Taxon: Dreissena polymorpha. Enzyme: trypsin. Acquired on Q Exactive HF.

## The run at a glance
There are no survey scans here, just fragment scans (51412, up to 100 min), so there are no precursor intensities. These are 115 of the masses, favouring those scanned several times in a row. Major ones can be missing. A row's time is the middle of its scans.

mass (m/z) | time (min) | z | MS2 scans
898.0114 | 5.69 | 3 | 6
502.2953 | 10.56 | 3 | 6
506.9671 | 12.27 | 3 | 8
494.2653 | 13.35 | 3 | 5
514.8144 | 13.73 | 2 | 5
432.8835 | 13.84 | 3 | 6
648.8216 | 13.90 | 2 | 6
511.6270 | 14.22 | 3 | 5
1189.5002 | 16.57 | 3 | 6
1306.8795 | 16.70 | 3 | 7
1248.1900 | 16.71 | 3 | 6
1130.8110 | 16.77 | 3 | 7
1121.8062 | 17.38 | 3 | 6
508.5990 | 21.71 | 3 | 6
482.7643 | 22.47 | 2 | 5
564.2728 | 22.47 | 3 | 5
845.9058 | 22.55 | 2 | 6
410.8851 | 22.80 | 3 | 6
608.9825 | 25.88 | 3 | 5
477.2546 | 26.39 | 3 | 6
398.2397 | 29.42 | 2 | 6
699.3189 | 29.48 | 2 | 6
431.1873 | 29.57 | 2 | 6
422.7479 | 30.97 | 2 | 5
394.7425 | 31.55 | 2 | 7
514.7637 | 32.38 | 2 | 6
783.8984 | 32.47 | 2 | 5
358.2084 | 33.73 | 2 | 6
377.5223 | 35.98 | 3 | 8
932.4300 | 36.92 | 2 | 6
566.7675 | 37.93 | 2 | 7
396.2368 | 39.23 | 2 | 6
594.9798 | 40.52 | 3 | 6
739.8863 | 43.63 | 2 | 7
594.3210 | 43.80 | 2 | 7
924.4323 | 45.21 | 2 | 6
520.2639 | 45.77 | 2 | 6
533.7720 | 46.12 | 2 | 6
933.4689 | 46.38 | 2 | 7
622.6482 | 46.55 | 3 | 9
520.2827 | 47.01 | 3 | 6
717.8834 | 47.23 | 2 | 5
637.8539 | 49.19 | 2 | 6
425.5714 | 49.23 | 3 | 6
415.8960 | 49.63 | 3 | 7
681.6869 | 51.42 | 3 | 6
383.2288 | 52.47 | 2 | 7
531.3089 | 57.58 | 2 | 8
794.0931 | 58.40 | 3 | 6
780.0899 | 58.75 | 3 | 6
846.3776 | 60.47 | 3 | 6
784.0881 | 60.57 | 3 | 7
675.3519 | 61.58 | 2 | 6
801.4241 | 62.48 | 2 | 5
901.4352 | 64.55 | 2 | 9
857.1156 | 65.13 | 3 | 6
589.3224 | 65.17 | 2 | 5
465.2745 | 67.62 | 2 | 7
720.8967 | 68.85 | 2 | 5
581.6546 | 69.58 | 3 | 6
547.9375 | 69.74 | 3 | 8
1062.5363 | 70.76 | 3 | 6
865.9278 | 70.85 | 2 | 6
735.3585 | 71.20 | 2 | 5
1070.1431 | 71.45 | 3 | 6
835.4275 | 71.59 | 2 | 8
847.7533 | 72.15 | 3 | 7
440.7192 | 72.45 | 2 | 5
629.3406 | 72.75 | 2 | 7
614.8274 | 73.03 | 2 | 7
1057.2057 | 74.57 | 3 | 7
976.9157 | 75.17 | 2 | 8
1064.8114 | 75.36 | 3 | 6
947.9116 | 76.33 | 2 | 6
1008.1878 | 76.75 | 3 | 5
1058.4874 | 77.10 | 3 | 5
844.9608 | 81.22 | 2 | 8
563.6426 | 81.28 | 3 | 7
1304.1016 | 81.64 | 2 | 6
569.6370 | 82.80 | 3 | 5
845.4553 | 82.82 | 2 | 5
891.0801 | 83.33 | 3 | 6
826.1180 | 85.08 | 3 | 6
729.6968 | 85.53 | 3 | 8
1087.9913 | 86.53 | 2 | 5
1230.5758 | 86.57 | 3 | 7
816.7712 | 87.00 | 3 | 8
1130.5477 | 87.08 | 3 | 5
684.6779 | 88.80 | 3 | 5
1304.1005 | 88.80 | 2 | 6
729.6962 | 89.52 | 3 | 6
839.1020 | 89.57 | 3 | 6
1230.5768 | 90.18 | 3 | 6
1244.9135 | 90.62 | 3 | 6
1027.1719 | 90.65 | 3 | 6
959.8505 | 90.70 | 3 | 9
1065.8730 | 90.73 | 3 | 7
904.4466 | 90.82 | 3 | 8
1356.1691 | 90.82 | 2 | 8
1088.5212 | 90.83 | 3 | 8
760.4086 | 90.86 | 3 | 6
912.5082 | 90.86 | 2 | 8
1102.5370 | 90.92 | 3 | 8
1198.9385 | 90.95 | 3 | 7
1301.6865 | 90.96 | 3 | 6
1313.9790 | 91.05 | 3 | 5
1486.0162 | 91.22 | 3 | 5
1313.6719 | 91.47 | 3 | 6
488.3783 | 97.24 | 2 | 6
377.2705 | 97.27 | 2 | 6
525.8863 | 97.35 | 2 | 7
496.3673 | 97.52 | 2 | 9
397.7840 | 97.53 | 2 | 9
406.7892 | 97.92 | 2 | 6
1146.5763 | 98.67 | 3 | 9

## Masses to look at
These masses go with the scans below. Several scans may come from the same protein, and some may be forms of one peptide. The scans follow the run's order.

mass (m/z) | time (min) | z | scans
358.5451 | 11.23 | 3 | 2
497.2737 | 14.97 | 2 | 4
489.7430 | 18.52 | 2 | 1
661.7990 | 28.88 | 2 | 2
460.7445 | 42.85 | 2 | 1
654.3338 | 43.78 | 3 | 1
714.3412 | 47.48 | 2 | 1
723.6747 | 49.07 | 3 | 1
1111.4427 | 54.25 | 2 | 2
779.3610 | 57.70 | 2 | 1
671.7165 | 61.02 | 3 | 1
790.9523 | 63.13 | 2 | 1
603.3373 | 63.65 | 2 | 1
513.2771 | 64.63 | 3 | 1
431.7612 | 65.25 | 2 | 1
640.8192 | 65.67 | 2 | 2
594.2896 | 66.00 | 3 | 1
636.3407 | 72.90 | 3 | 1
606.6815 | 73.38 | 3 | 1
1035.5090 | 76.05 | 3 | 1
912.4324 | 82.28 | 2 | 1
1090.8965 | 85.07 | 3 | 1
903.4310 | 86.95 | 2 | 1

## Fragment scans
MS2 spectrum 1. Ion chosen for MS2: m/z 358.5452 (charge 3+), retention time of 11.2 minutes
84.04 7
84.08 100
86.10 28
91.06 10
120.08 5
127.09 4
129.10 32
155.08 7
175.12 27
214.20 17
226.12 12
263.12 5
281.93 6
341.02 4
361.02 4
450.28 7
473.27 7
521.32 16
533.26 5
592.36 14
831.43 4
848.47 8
Top candidate: KPGAQAAFKR - 99%
Protein: RRM domain-containing protein (DPMN_046168, A0A9D4D5G6)
Peak identities: 175.12 [y1], 450.28 [y3], 521.32 [y4], 592.36 [y5], 848.47 [y8], 473.27 [y9++], 226.12 [int(PGA)], 84.04 [Q-NH3 immonium], 84.08 [K-NH3 immonium], 120.08 [F immonium]

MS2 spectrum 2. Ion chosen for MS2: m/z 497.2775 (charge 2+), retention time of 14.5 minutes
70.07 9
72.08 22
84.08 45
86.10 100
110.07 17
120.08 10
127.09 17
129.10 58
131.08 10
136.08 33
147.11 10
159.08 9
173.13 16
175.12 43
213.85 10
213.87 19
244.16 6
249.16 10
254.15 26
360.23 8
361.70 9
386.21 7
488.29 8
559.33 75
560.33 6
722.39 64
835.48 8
Top candidate: ASLYAQGKR - 99%
Protein: 60S ribosomal protein L44 (DPMN_042381, A0A9D4CYG6)
Peak identities: 175.12 [y1], 360.23 [y3], 488.29 [y4], 559.33 [y5], 722.39 [y6], 361.70 [y6++], 835.48 [y7], 159.08 [b2], 254.15 [b3-H2O], 131.08 [a2], 244.16 [a3], 84.08 [K-NH3 immonium], 86.10 [L/I immonium], 136.08 [Y immonium]

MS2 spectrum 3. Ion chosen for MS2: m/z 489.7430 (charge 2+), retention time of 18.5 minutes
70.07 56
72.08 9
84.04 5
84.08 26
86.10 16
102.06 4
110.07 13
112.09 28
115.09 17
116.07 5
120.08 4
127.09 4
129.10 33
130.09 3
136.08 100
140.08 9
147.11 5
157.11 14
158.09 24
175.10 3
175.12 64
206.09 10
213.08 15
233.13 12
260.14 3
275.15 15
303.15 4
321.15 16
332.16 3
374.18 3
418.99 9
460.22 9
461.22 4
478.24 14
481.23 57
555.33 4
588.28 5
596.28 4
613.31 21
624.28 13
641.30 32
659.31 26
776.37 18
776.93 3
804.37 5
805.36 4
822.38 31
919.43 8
Top candidate: RYASYYR - 99%
Protein: lysozyme (DPMN_180272, A0A9D4EFK7)
Peak identities: 175.12 [y1], 588.28 [y4], 659.31 [y5], 822.38 [y6], 478.24 [b4], 641.30 [b5], 321.15 [b5++], 804.37 [b6], 157.11 [y1-H2O], 158.09 [y1-NH3], 303.15 [b2-NH3], 374.18 [b3-NH3], 461.22 [b4-NH3], 624.28 [b5-NH3], 613.31 [a5], 776.37 [a6], 481.23 [precursor-NH3++], 112.09 [R-NH3 immonium], 136.08 [Y immonium]

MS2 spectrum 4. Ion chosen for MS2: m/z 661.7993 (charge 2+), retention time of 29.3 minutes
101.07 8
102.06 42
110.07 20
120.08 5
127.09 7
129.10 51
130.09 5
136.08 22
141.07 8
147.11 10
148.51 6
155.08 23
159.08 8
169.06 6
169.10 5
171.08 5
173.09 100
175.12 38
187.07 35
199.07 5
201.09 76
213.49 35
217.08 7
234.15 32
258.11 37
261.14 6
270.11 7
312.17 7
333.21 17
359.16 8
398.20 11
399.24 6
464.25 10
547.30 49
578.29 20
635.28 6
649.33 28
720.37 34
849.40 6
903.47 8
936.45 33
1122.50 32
Top candidate: AEGESEAANMVSK - 99%
Protein: Prohibitin (DPMN_007351, A0A9D4RVY5)
Peak identities: 147.11 [y1], 234.15 [y2], 333.21 [y3], 464.25 [y4], 578.29 [y5], 649.33 [y6], 720.37 [y7], 849.40 [y8], 936.45 [y9], 1122.50 [y11], 201.09 [b2], 258.11 [b3], 129.10 [y1-H2O], 130.09 [y1-NH3], 173.09 [a2], 159.08 [int(EG-CO)], 169.06 [int(EG-H2O)], 187.07 [int(EG)], 199.07 [int(ES-H2O)], 217.08 [int(ES)], 359.16 [int(SEAA)], 102.06 [E immonium]

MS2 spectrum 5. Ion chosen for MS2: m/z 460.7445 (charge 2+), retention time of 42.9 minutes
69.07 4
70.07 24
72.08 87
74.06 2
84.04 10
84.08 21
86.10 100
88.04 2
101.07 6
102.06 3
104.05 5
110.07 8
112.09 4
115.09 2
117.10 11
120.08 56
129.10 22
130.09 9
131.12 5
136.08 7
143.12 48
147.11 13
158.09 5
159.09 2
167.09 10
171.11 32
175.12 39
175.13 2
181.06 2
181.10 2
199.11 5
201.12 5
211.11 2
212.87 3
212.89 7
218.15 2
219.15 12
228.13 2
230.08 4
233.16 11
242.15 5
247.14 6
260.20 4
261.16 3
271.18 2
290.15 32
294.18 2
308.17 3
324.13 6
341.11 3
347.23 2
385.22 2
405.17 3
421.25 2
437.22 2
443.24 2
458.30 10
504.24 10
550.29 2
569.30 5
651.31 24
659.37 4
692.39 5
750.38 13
Top candidate: AVVFVDDR - 99%
Protein: RRM domain-containing protein (DPMN_046168, A0A9D4D5G6)
Peak identities: 175.12 [y1], 290.15 [y2], 405.17 [y3], 504.24 [y4], 651.31 [y5], 750.38 [y6], 171.11 [b2], 158.09 [y1-NH3], 143.12 [a2], 219.15 [int(VF-CO)], 247.14 [int(VF)], 72.08 [V immonium], 88.04 [D immonium], 112.09 [R-NH3 immonium], 120.08 [F immonium]

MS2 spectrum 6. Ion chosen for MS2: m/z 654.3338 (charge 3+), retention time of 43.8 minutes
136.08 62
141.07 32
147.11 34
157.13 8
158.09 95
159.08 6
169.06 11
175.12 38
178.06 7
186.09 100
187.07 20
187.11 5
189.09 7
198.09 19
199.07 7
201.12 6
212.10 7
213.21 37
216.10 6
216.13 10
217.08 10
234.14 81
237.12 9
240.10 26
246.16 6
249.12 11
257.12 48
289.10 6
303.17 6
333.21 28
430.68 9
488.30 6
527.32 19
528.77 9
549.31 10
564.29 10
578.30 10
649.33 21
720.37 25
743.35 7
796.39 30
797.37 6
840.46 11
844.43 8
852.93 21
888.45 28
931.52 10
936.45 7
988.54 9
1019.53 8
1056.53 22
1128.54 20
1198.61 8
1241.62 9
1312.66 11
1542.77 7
Against scan 4, this peptide measures about 638.40 Da heavier. The peaks in common include that scan's y1, y2, y3, y5, y6, y7 and y9.
Top candidate: NAAIIRAEGESEAANMVSK - 90%
Protein: Prohibitin (DPMN_007351, A0A9D4RVY5)
Peak identities: 147.11 [y1], 234.14 [y2], 333.21 [y3], 578.30 [y5], 649.33 [y6], 720.37 [y7], 936.45 [y9], 796.39 [y15++], 852.93 [y16++], 888.45 [y17++], 186.09 [b2], 257.12 [b3], 1241.62 [b12], 1312.66 [b13], 216.13 [y2-H2O], 844.43 [y16-NH3++], 169.06 [b2-NH3], 240.10 [b3-NH3], 158.09 [a2], 159.08 [int(EG-CO)], 187.07 [int(EG)], 187.11 [int(VS)], 189.09 [int(ES-CO)], 199.07 [int(ES-H2O)], 217.08 [int(ES)]

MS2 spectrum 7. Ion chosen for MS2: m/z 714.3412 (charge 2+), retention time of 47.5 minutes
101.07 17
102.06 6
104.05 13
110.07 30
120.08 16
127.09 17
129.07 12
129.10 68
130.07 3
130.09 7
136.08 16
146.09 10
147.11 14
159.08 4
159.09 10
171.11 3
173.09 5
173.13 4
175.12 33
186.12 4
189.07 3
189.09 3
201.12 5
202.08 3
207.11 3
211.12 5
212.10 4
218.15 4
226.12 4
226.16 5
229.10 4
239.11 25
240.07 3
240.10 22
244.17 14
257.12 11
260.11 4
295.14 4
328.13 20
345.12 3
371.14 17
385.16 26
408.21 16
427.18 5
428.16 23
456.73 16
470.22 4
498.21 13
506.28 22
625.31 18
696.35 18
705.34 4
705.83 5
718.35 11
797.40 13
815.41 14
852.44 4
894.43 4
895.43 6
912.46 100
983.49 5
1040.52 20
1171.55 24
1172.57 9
Top candidate: QQMGAPPPDSLMR - 99%
Protein: RRM domain-containing protein (DPMN_046168, A0A9D4D5G6)
Peak identities: 175.12 [y1], 506.28 [y4], 718.35 [y6], 815.41 [y7], 408.21 [y7++], 912.46 [y8], 456.73 [y8++], 983.49 [y9], 1040.52 [y10], 1171.55 [y11], 257.12 [b2], 797.40 [y7-H2O], 895.43 [y8-NH3], 239.11 [b2-H2O], 240.10 [b2-NH3], 371.14 [b3-NH3], 427.18 [b4-H2O], 428.16 [b4-NH3], 498.21 [b5-H2O], 101.07 [a1], 705.34 [precursor-H2O++], 705.83 [precursor-NH3++], 129.07 [int(GA)], 173.13 [int(SL-CO)], 189.07 [int(MG)], 201.12 [int(SL)], 226.12 [int(GAP)], 260.11 [int(QM)], 104.05 [M immonium]

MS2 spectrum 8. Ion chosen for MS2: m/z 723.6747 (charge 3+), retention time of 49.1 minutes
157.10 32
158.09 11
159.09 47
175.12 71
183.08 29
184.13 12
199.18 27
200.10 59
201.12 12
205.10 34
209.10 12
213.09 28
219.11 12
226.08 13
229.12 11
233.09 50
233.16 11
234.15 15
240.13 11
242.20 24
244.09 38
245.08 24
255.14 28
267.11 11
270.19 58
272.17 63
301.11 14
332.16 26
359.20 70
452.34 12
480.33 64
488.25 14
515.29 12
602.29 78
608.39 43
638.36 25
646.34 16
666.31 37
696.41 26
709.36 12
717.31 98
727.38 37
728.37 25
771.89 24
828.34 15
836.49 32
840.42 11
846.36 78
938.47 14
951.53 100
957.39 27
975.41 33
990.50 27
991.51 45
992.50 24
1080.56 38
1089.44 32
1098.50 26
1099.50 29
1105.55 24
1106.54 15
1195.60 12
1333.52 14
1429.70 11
Top candidate: RLPLQDLDENEEDNESPR - 99%
Protein: Protein kinase domain-containing protein (DPMN_063150, A0A9D4CB32)
Peak identities: 175.12 [y1], 272.17 [y2], 359.20 [y3], 488.25 [y4], 602.29 [y5], 717.31 [y6], 846.36 [y7], 975.41 [y8], 1089.44 [y9], 1333.52 [y11], 270.19 [b2], 184.13 [b3++], 480.33 [b4], 608.39 [b5], 836.49 [b7], 951.53 [b8], 1080.56 [b9], 158.09 [y1-NH3], 255.14 [y2-NH3], 828.34 [y7-H2O], 957.39 [y8-H2O], 242.20 [a2], 452.34 [a4], 201.12 [int(DL-CO)], 229.12 [int(DL)], 244.09 [int(QD)], 245.08 [int(DE)]

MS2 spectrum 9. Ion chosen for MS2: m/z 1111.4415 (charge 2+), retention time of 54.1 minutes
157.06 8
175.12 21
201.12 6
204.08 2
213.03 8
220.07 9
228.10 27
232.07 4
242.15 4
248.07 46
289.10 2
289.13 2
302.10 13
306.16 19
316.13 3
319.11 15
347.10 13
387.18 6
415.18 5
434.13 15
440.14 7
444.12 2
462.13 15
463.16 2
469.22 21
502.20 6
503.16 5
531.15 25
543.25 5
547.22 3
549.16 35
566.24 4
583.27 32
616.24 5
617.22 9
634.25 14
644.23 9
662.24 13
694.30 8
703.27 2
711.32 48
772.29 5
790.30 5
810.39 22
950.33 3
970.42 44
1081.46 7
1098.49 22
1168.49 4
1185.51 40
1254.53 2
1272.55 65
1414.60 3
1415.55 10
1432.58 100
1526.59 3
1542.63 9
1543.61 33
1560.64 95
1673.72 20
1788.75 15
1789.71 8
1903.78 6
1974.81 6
Top candidate: SC(+57.02)ADDIQC(+57.02)SSQC(+57.02)VQNYMR - 99%
Protein: lysozyme (DPMN_180272, A0A9D4EFK7)
Peak identities: 175.12 [y1], 306.16 [y2], 469.22 [y3], 583.27 [y4], 711.32 [y5], 810.39 [y6], 970.42 [y7], 1098.49 [y8], 1185.51 [y9], 1272.55 [y10], 1432.58 [y11], 1560.64 [y12], 1673.72 [y13], 1788.75 [y14], 1903.78 [y15], 1974.81 [y16], 248.07 [b2], 319.11 [b3], 434.13 [b4], 549.16 [b5], 662.24 [b6], 790.30 [b7], 950.33 [b8], 289.13 [y2-NH3], 566.24 [y4-NH3], 694.30 [y5-NH3], 1081.46 [y8-NH3], 1168.49 [y9-NH3], 1254.53 [y10-H2O], 1415.55 [y11-NH3], 1542.63 [y12-H2O], 1543.61 [y12-NH3], 531.15 [b5-H2O], 644.23 [b6-H2O], 772.29 [b7-H2O], 220.07 [a2], 634.25 [a6], 232.07 [int(C(+57.02)A)], 242.15 [int(IQ)], 289.10 [int(QC(+57.02))], 302.10 [int(ADD)], 347.10 [int(C(+57.02)AD)], 415.18 [int(ADDI)], 462.13 [int(C(+57.02)ADD)], 463.16 [int(QC(+57.02)SS)]

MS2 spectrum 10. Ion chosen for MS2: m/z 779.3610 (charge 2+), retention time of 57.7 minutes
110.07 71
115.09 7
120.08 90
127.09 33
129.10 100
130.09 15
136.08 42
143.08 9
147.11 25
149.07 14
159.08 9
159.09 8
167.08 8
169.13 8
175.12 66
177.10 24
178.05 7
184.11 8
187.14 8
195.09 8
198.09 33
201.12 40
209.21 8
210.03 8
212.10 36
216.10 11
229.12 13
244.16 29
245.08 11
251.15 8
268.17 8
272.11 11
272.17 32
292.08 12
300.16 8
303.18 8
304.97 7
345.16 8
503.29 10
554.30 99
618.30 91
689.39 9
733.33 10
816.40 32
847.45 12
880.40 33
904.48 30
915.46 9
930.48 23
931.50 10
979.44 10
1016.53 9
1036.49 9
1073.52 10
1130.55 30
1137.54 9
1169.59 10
Top candidate: ASGFGGTVFDPAM(+15.99)QR as its M+1 isotope - 95%
Protein: NADH dehydrogenase [ubiquinone] 1 beta subcomplex subunit 4 (DPMN_055450, A0A9D4HU37)
Peak identities: 175.12 [y1], 303.18 [y2], 618.30 [y5], 733.33 [y6], 880.40 [y7], 1137.54 [y10], 159.08 [b2], 216.10 [b3], 554.30 [y5-CH4SO], 816.40 [y7-CH4SO], 198.09 [b3-H2O], 345.16 [b4-H2O], 120.08 [F immonium]

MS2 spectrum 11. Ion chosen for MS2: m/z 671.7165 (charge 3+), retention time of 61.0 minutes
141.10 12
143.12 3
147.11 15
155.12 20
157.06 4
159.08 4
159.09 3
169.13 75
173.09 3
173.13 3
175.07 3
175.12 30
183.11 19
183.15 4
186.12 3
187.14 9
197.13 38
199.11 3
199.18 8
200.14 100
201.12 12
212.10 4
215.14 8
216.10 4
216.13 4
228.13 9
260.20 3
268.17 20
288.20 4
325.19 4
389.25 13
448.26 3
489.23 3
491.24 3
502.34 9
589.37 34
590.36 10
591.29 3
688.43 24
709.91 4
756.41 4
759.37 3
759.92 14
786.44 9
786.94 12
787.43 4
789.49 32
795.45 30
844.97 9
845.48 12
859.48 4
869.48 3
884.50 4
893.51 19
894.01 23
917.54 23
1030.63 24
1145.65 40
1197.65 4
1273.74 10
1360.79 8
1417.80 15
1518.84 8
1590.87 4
Top candidate: NIPVATGSKDLQTVSITLR - 99%
Protein: Prohibitin (DPMN_007351, A0A9D4RVY5)
Peak identities: 175.12 [y1], 288.20 [y2], 389.25 [y3], 502.34 [y4], 589.37 [y5], 688.43 [y6], 789.49 [y7], 917.54 [y8], 1030.63 [y9], 1145.65 [y10], 1273.74 [y11], 1360.79 [y12], 1417.80 [y13], 1518.84 [y14], 759.92 [y14++], 795.45 [y15++], 844.97 [y16++], 893.51 [y17++], 228.13 [b2], 325.19 [b3], 756.41 [b15++], 186.12 [y3-H2O++], 786.44 [y15-H2O++], 786.94 [y15-NH3++], 884.50 [y17-H2O++], 200.14 [a2], 159.08 [int(TG)], 169.13 [int(PV-CO)], 173.09 [int(AT)], 173.13 [int(TV-CO)], 183.11 [int(TV-H2O)], 187.14 [int(IT-CO)], 197.13 [int(PV)], 201.12 [int(TV)], 215.14 [int(IT)], 216.13 [int(SK)], 268.17 [int(PVA)], 894.01 [y17++ M+1]

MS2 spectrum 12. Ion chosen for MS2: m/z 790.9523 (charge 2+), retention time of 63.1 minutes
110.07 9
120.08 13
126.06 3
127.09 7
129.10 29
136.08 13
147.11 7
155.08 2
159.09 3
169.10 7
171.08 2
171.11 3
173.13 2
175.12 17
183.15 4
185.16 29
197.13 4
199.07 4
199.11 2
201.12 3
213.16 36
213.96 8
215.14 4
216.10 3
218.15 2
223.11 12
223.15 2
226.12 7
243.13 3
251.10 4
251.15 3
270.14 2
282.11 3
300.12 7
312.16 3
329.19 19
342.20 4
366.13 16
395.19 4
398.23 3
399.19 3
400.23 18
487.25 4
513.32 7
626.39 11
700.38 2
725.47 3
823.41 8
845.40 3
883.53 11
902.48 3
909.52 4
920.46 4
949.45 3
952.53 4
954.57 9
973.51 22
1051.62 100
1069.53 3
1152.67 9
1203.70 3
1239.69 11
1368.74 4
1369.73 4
Top candidate: VLESTPAGTVLLAPGR - 99%
Protein: EMC1 first beta-propeller domain-containing protein (DPMN_125826, A0A9D4JXJ8)
Peak identities: 175.12 [y1], 329.19 [y3], 400.23 [y4], 513.32 [y5], 626.39 [y6], 725.47 [y7], 883.53 [y9], 954.57 [y10], 1051.62 [y11], 1152.67 [y12], 1239.69 [y13], 1368.74 [y14], 213.16 [b2], 342.20 [b3], 312.16 [y3-NH3], 185.16 [a2], 127.09 [int(PG-CO)], 155.08 [int(PG)], 169.10 [int(PA)], 171.11 [int(TP-CO)], 173.13 [int(TV-CO)], 199.11 [int(TP)], 201.12 [int(TV)], 215.14 [int(LE-CO)], 226.12 [int(PAG)], 243.13 [int(LE)], 270.14 [int(TPA)], 1369.73 [y14 M+1]

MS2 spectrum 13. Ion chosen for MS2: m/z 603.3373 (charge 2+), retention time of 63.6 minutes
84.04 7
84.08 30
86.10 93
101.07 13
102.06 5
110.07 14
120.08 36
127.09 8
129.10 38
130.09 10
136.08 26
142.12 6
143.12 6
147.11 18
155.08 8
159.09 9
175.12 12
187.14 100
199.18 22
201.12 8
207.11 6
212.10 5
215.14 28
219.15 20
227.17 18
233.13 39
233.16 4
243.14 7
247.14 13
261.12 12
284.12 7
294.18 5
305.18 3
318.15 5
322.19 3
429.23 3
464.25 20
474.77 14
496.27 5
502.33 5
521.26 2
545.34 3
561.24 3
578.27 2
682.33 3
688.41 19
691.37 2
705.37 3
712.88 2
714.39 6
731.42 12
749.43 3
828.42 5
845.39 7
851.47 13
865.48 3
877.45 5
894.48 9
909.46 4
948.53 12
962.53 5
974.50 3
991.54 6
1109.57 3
Top candidate: TIPYWNK(+43.01)LK - 80%
Protein: lysozyme (DPMN_180272, A0A9D4EFK7), if the peptide is right
Peak identities: 147.11 [y1], 545.34 [y4], 731.42 [y5], 894.48 [y6], 991.54 [y7], 496.27 [y7++], 215.14 [b2], 129.10 [y1-H2O], 130.09 [y1-NH3], 714.39 [y5-NH3], 974.50 [y7-NH3], 294.18 [b3-H2O], 187.14 [a2], 233.13 [int(PY-CO)], 261.12 [int(PY)], 561.24 [int(PYWN)], 84.08 [K-NH3 immonium], 86.10 [L/I immonium], 136.08 [Y immonium], 159.09 [W immonium]

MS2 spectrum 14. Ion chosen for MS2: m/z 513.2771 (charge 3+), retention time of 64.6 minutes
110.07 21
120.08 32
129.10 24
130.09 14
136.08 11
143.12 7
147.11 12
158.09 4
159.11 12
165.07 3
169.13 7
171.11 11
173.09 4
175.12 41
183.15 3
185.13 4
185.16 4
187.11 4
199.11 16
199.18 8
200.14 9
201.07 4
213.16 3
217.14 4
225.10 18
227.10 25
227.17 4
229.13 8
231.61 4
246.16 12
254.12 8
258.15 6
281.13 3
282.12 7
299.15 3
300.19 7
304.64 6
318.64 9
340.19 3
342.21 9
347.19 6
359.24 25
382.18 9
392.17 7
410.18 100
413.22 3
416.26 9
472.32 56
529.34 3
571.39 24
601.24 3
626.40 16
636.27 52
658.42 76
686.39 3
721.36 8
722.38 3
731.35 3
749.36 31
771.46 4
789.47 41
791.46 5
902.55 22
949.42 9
Top candidate: HSGQPELMSVILAR - 99%
Protein: EMC1 first beta-propeller domain-containing protein (DPMN_125826, A0A9D4JXJ8)
Peak identities: 175.12 [y1], 246.16 [y2], 359.24 [y3], 472.32 [y4], 571.39 [y5], 658.42 [y6], 789.47 [y7], 902.55 [y8], 225.10 [b2], 282.12 [b3], 410.18 [b4], 254.12 [b5++], 636.27 [b6], 318.64 [b6++], 749.36 [b7], 158.09 [y1-NH3], 229.13 [y2-NH3], 342.21 [y3-NH3], 771.46 [y7-H2O], 392.17 [b4-H2O], 731.35 [b7-H2O], 949.42 [b9-H2O], 382.18 [a4], 721.36 [a7], 159.11 [int(SV-CO)], 185.13 [int(LA)], 185.16 [int(VI-CO)], 187.11 [int(SV)], 199.11 [int(PE-CO)], 199.18 [int(IL-CO)], 213.16 [int(VI)], 227.10 [int(PE)], 227.17 [int(IL)], 300.19 [int(SVI)], 340.19 [int(PEL)], 110.07 [H immonium]

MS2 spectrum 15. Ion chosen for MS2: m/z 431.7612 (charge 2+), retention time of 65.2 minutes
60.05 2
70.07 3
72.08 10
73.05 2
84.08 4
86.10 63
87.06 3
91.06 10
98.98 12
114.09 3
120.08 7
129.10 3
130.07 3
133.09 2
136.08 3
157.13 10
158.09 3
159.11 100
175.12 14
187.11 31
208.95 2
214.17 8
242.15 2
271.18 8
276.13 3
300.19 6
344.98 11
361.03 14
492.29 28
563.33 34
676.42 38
Top candidate: SVLAGFLR - 70%
Protein: EMC1 first beta-propeller domain-containing protein (DPMN_125826, A0A9D4JXJ8), if the peptide is right
Peak identities: 175.12 [y1], 492.29 [y4], 563.33 [y5], 676.42 [y6], 187.11 [b2], 300.19 [b3], 158.09 [y1-NH3], 271.18 [y2-NH3], 60.05 [a1], 159.11 [a2], 242.15 [int(LAG)], 276.13 [int(AGF)], 72.08 [V immonium], 86.10 [L/I immonium], 120.08 [F immonium]

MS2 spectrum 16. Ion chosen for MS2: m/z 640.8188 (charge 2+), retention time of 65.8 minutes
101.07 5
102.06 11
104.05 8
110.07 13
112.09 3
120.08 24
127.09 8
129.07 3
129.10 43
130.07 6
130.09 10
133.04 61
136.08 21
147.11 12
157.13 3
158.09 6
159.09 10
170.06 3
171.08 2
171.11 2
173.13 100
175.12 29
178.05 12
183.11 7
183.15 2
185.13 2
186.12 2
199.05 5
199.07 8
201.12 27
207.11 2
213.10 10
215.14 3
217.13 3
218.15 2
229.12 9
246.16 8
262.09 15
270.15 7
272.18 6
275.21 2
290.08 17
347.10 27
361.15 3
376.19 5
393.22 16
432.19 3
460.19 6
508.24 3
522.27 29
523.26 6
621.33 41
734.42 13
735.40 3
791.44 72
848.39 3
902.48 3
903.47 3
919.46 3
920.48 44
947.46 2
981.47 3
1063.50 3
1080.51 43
Top candidate: SLC(+57.02)EGLVEFAR - 99%
Protein: RRM domain-containing protein (DPMN_046168, A0A9D4D5G6)
Peak identities: 175.12 [y1], 246.16 [y2], 393.22 [y3], 522.27 [y4], 621.33 [y5], 734.42 [y6], 791.44 [y7], 920.48 [y8], 1080.51 [y9], 201.12 [b2], 361.15 [b3], 158.09 [y1-NH3], 376.19 [y3-NH3], 183.11 [b2-H2O], 173.13 [a2], 171.11 [int(GL)], 229.12 [int(VE)], 262.09 [int(C(+57.02)E-CO)], 290.08 [int(C(+57.02)E)], 347.10 [int(C(+57.02)EG)], 460.19 [int(LC(+57.02)EG)], 102.06 [E immonium], 112.09 [R-NH3 immonium], 120.08 [F immonium], 133.04 [C(cam) immonium]

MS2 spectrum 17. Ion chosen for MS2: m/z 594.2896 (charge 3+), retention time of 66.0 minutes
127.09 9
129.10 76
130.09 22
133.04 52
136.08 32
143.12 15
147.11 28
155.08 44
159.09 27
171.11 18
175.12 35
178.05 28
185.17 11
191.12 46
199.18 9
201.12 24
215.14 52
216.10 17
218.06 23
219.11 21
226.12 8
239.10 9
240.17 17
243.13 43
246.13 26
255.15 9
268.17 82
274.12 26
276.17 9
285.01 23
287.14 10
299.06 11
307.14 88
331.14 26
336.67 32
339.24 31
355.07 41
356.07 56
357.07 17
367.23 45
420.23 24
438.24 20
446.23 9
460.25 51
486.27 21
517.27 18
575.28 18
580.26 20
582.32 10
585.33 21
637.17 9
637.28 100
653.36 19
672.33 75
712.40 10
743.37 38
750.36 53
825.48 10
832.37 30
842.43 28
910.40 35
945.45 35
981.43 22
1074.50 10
Top candidate: FAPGLVSQAC(+57.02)LGC(+57.02)IC(+57.02)K - 99%
Protein: lysozyme (DPMN_180272, A0A9D4EFK7)
Peak identities: 147.11 [y1], 307.14 [y2], 420.23 [y3], 580.26 [y4], 637.28 [y5], 750.36 [y6], 910.40 [y7], 981.43 [y8], 219.11 [b2], 486.27 [b5], 129.10 [y1-H2O], 130.09 [y1-NH3], 191.12 [a2], 226.12 [int(APG)], 268.17 [int(PGL)], 287.14 [int(SQA)], 331.14 [int(C(+57.02)LG)], 367.23 [int(PGLV)], 133.04 [C(cam) immonium]
Probable co-eluting peptide: IELC(+57.02)SFSGFK (2+, m/z 594.29): 243.13 [b2], 438.24 [y4], 672.33 [y6], 832.37 [y7], 945.45 [y8]

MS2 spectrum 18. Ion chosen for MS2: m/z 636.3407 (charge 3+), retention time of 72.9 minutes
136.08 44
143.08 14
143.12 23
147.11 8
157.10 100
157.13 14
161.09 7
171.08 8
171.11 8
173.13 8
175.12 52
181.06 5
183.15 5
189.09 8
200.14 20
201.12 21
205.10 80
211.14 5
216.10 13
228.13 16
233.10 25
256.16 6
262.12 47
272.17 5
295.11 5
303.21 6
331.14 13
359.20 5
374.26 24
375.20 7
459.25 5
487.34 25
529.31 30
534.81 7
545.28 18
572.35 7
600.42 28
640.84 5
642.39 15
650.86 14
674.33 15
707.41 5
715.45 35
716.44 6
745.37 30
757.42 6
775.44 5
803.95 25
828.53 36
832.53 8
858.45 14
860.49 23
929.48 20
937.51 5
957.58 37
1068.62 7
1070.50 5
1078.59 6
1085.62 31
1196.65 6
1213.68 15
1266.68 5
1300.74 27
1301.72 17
Top candidate: TMFNLSQQELDIIAKR - 99%
Protein: NADH dehydrogenase [ubiquinone] 1 beta subcomplex subunit 4 (DPMN_055450, A0A9D4HU37)
Peak identities: 175.12 [y1], 303.21 [y2], 374.26 [y3], 487.34 [y4], 600.42 [y5], 715.45 [y6], 828.53 [y7], 957.58 [y8], 1085.62 [y9], 1213.68 [y10], 1300.74 [y11], 650.86 [y11++], 707.41 [y12++], 233.10 [b2], 1068.62 [y9-NH3], 534.81 [y9-NH3++], 1196.65 [y10-NH3], 858.45 [b15-NH3++], 205.10 [a2], 173.13 [int(LS-CO)], 200.14 [int(AK)], 201.12 [int(LS)], 216.10 [int(SQ)], 228.13 [int(NL)], 262.12 [int(FN)], 375.20 [int(FNL)]

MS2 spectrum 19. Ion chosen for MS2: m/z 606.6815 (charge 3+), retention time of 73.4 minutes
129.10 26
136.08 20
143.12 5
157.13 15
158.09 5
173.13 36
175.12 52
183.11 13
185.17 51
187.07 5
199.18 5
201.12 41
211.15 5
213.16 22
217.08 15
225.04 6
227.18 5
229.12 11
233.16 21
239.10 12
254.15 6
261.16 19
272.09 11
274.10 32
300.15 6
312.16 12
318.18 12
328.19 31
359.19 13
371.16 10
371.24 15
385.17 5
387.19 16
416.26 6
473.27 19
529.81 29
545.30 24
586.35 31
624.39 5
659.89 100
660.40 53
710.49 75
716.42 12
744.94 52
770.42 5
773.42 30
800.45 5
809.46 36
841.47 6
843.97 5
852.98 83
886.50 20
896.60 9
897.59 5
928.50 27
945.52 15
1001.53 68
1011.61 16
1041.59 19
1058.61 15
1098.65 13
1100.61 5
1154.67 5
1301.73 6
Top candidate: ISEGIFLLSAYPRPVR - 99%
Protein: RRM domain-containing protein (DPMN_046168, A0A9D4D5G6)
Peak identities: 175.12 [y1], 371.24 [y3], 624.39 [y5], 945.52 [y8], 473.27 [y8++], 1058.61 [y9], 529.81 [y9++], 586.35 [y10++], 659.89 [y11++], 716.42 [y12++], 744.94 [y13++], 809.46 [y14++], 852.98 [y15++], 201.12 [b2], 387.19 [b4], 158.09 [y1-NH3], 841.47 [y7-NH3], 928.50 [y8-NH3], 1041.59 [y9-NH3], 1154.67 [y10-NH3], 1301.73 [y11-NH3], 800.45 [y14-H2O++], 843.97 [y15-H2O++], 183.11 [b2-H2O], 312.16 [b3-H2O], 173.13 [a2], 359.19 [a4], 187.07 [int(EG)], 199.18 [int(LL-CO)], 217.08 [int(SE)], 227.18 [int(LL)], 233.16 [int(IF-CO)], 261.16 [int(IF)], 274.10 [int(SEG)], 300.15 [int(EGI)], 318.18 [int(GIF)], 136.08 [Y immonium]

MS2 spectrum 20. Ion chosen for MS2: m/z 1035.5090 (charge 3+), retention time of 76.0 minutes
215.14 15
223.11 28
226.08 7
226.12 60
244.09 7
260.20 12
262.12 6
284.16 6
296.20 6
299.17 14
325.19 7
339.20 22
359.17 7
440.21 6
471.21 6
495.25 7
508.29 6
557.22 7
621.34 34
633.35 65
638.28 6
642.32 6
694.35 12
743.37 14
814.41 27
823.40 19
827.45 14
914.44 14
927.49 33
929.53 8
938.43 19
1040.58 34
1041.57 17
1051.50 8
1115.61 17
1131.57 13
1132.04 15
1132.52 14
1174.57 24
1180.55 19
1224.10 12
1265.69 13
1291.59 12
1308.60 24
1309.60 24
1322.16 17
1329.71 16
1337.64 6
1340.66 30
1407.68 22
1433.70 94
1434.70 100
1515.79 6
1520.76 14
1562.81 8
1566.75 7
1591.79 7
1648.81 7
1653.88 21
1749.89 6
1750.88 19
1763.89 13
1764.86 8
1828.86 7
Top candidate: GQLFAFNPITGEPVSGM(+15.99)PGEGEHLPYSVR as its M+2 isotope - 50%
Protein: EMC1 first beta-propeller domain-containing protein (DPMN_125826, A0A9D4JXJ8), if the peptide is right
Peak identities: 621.34 [y5], 1340.66 [y12], 914.44 [y17++], 299.17 [b3]

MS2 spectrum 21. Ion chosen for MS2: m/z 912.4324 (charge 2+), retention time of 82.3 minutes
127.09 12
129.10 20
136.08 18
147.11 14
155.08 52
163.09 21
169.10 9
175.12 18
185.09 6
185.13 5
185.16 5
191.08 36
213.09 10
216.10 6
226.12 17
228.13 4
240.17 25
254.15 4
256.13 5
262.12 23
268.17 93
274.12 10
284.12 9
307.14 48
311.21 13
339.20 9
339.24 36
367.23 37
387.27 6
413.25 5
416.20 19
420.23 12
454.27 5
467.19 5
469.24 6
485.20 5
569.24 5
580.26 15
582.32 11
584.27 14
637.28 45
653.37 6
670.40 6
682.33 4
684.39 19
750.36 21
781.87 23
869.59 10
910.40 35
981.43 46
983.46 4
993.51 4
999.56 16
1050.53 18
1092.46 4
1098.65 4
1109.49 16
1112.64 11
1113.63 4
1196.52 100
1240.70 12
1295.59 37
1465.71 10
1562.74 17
Against scan 17, the neutral mass is about 43.00 Da heavier. Shared peaks include scan 17's y1, y2, y3, y4, y5, y6, y7 and y8. Moved by the same mass: scan 17's b2 to 262.12.
Top candidate: (+43.01)-FAPGLVSQAC(+57.02)LGC(+57.02)IC(+57.02)K - 85%
Protein: lysozyme (DPMN_180272, A0A9D4EFK7)
Peak identities: 147.11 [y1], 307.14 [y2], 420.23 [y3], 580.26 [y4], 637.28 [y5], 750.36 [y6], 910.40 [y7], 981.43 [y8], 1109.49 [y9], 1196.52 [y10], 1295.59 [y11], 1465.71 [y13], 1562.74 [y14], 781.87 [y14++], 191.08 [b1], 262.12 [b2], 416.20 [b4], 129.10 [y1-H2O], 1092.46 [y9-NH3], 163.09 [a1], 127.09 [int(PG-CO)], 155.08 [int(PG)], 169.10 [int(AP)], 216.10 [int(SQ)], 226.12 [int(APG)], 268.17 [int(PGL)], 274.12 [int(C(+57.02)L)], 339.20 [int(APGL)], 367.23 [int(PGLV)], 454.27 [int(PGLVS)], 582.32 [int(PGLVSQ)]

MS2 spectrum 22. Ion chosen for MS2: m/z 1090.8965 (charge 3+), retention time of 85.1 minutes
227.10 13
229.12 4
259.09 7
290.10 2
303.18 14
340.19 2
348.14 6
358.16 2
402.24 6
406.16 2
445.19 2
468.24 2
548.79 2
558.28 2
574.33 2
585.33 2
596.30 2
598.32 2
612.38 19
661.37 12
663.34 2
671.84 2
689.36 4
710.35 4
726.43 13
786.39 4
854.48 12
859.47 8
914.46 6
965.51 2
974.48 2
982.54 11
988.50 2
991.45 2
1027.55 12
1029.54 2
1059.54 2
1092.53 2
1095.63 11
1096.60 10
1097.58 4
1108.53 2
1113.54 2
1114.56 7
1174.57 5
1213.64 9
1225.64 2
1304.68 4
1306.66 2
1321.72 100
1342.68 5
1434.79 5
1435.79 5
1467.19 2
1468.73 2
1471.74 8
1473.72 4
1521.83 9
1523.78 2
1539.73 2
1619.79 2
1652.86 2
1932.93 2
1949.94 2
Top candidate: KLDLDNSGALSVEEFMSLPELQQNPLVQR - 99%
Protein: EF-hand domain-containing protein (DPMN_094529, A0A9D4L5N0)
Peak identities: 303.18 [y2], 402.24 [y3], 612.38 [y5], 726.43 [y6], 854.48 [y7], 982.54 [y8], 1095.63 [y9], 1321.72 [y11], 661.37 [y11++], 1434.79 [y12], 1521.83 [y13], 1652.86 [y14], 585.33 [b5], 786.39 [b7], 914.46 [b9], 1027.55 [b10], 1114.56 [b11], 1213.64 [b12], 1342.68 [b13], 671.84 [b13++], 1471.74 [b14], 1949.94 [b18], 965.51 [y8-NH3], 1304.68 [y11-NH3], 340.19 [b3-NH3], 548.79 [b11-H2O++], 598.32 [b12-H2O++], 663.34 [b13-NH3++], 1932.93 [b18-NH3], 227.10 [int(PE)], 229.12 [int(LD)], 259.09 [int(EE)], 358.16 [int(VEE)], 406.16 [int(EEF)], 445.19 [int(SVEE)], 468.24 [int(PELQ)], 596.30 [int(PELQQ)], 710.35 [int(PELQQN)], 1435.79 [y12 M+1]

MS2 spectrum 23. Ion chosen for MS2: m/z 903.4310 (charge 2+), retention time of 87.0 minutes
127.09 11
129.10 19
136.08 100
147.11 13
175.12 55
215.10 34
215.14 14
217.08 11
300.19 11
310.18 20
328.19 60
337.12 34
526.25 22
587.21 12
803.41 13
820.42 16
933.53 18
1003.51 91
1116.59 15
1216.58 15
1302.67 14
Top candidate: unidentified

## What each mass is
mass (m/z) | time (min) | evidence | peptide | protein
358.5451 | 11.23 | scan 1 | KPGAQAAFKR | RRM domain-containing protein (A0A9D4D5G6)
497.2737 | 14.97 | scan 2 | ASLYAQGKR | 60S ribosomal protein L44 (A0A9D4CYG6)
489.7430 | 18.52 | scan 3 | RYASYYR | lysozyme (A0A9D4EFK7)
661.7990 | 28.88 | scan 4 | AEGESEAANMVSK | Prohibitin (A0A9D4RVY5)
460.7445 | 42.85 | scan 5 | AVVFVDDR | RRM domain-containing protein (A0A9D4D5G6)
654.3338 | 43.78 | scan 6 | NAAIIRAEGESEAANMVSK | Prohibitin (A0A9D4RVY5)
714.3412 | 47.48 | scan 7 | QQMGAPPPDSLMR | RRM domain-containing protein (A0A9D4D5G6)
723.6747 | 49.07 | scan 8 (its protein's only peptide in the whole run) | RLPLQDLDENEEDNESPR | Protein kinase domain-containing protein (A0A9D4CB32) (rests on one peptide)
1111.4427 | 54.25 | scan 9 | SC(+57.02)ADDIQC(+57.02)SSQC(+57.02)VQNYMR | lysozyme (A0A9D4EFK7)
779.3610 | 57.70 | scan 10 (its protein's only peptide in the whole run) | ASGFGGTVFDPAM(+15.99)QR as its M+1 isotope | NADH dehydrogenase [ubiquinone] 1 beta subcomplex subunit 4 (A0A9D4HU37) (rests on one peptide)
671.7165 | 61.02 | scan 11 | NIPVATGSKDLQTVSITLR | Prohibitin (A0A9D4RVY5)
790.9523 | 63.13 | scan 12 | VLESTPAGTVLLAPGR | EMC1 first beta-propeller domain-containing protein (A0A9D4JXJ8)
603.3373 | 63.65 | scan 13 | TIPYWNK(+43.01)LK (uncertain) | lysozyme (A0A9D4EFK7), if the peptide is right
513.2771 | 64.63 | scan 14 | HSGQPELMSVILAR | EMC1 first beta-propeller domain-containing protein (A0A9D4JXJ8)
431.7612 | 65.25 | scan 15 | SVLAGFLR (uncertain) | EMC1 first beta-propeller domain-containing protein (A0A9D4JXJ8), if the peptide is right
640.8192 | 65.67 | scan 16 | SLC(+57.02)EGLVEFAR | RRM domain-containing protein (A0A9D4D5G6)
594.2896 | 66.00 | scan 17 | FAPGLVSQAC(+57.02)LGC(+57.02)IC(+57.02)K | lysozyme (A0A9D4EFK7)
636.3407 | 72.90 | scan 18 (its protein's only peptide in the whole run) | TMFNLSQQELDIIAKR | NADH dehydrogenase [ubiquinone] 1 beta subcomplex subunit 4 (A0A9D4HU37) (rests on one peptide)
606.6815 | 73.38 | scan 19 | ISEGIFLLSAYPRPVR | RRM domain-containing protein (A0A9D4D5G6)
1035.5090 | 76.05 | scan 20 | GQLFAFNPITGEPVSGM(+15.99)PGEGEHLPYSVR as its M+2 isotope (uncertain) | EMC1 first beta-propeller domain-containing protein (A0A9D4JXJ8), if the peptide is right
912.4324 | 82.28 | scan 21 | (+43.01)-FAPGLVSQAC(+57.02)LGC(+57.02)IC(+57.02)K | lysozyme (A0A9D4EFK7)
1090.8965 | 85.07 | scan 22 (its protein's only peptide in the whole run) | KLDLDNSGALSVEEFMSLPELQQNPLVQR | EF-hand domain-containing protein (A0A9D4L5N0) (rests on one peptide)
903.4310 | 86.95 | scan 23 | unknown | -

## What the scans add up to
- Scans 1, 5, 7, 16 and 19: 5 peptides of RRM domain-containing protein (DPMN_046168, A0A9D4D5G6). These scans cover residues 224-231, 234-270 and 393-405 of its 547 residues.
- Scans 3, 9, 17 and 21: 3 peptides of lysozyme (DPMN_180272, A0A9D4EFK7). These scans cover residues 108-123 and 164-188 of its 228 residues. Scan 13 may belong here too.
- Scans 4, 6 and 11: 3 peptides of Prohibitin (DPMN_007351, A0A9D4RVY5). These scans cover residues 21-39 and 154-172 of its 219 residues.
- Scans 10 and 18: 2 peptides of NADH dehydrogenase [ubiquinone] 1 beta subcomplex subunit 4 (DPMN_055450, A0A9D4HU37). These scans cover residues 12-27 and 46-60 of its 124 residues.
- Scans 12 and 14: 2 peptides of EMC1 first beta-propeller domain-containing protein (DPMN_125826, A0A9D4JXJ8). These scans cover residues 599-614 and 686-699 of its 1142 residues. Scans 15 and 20 may belong here too.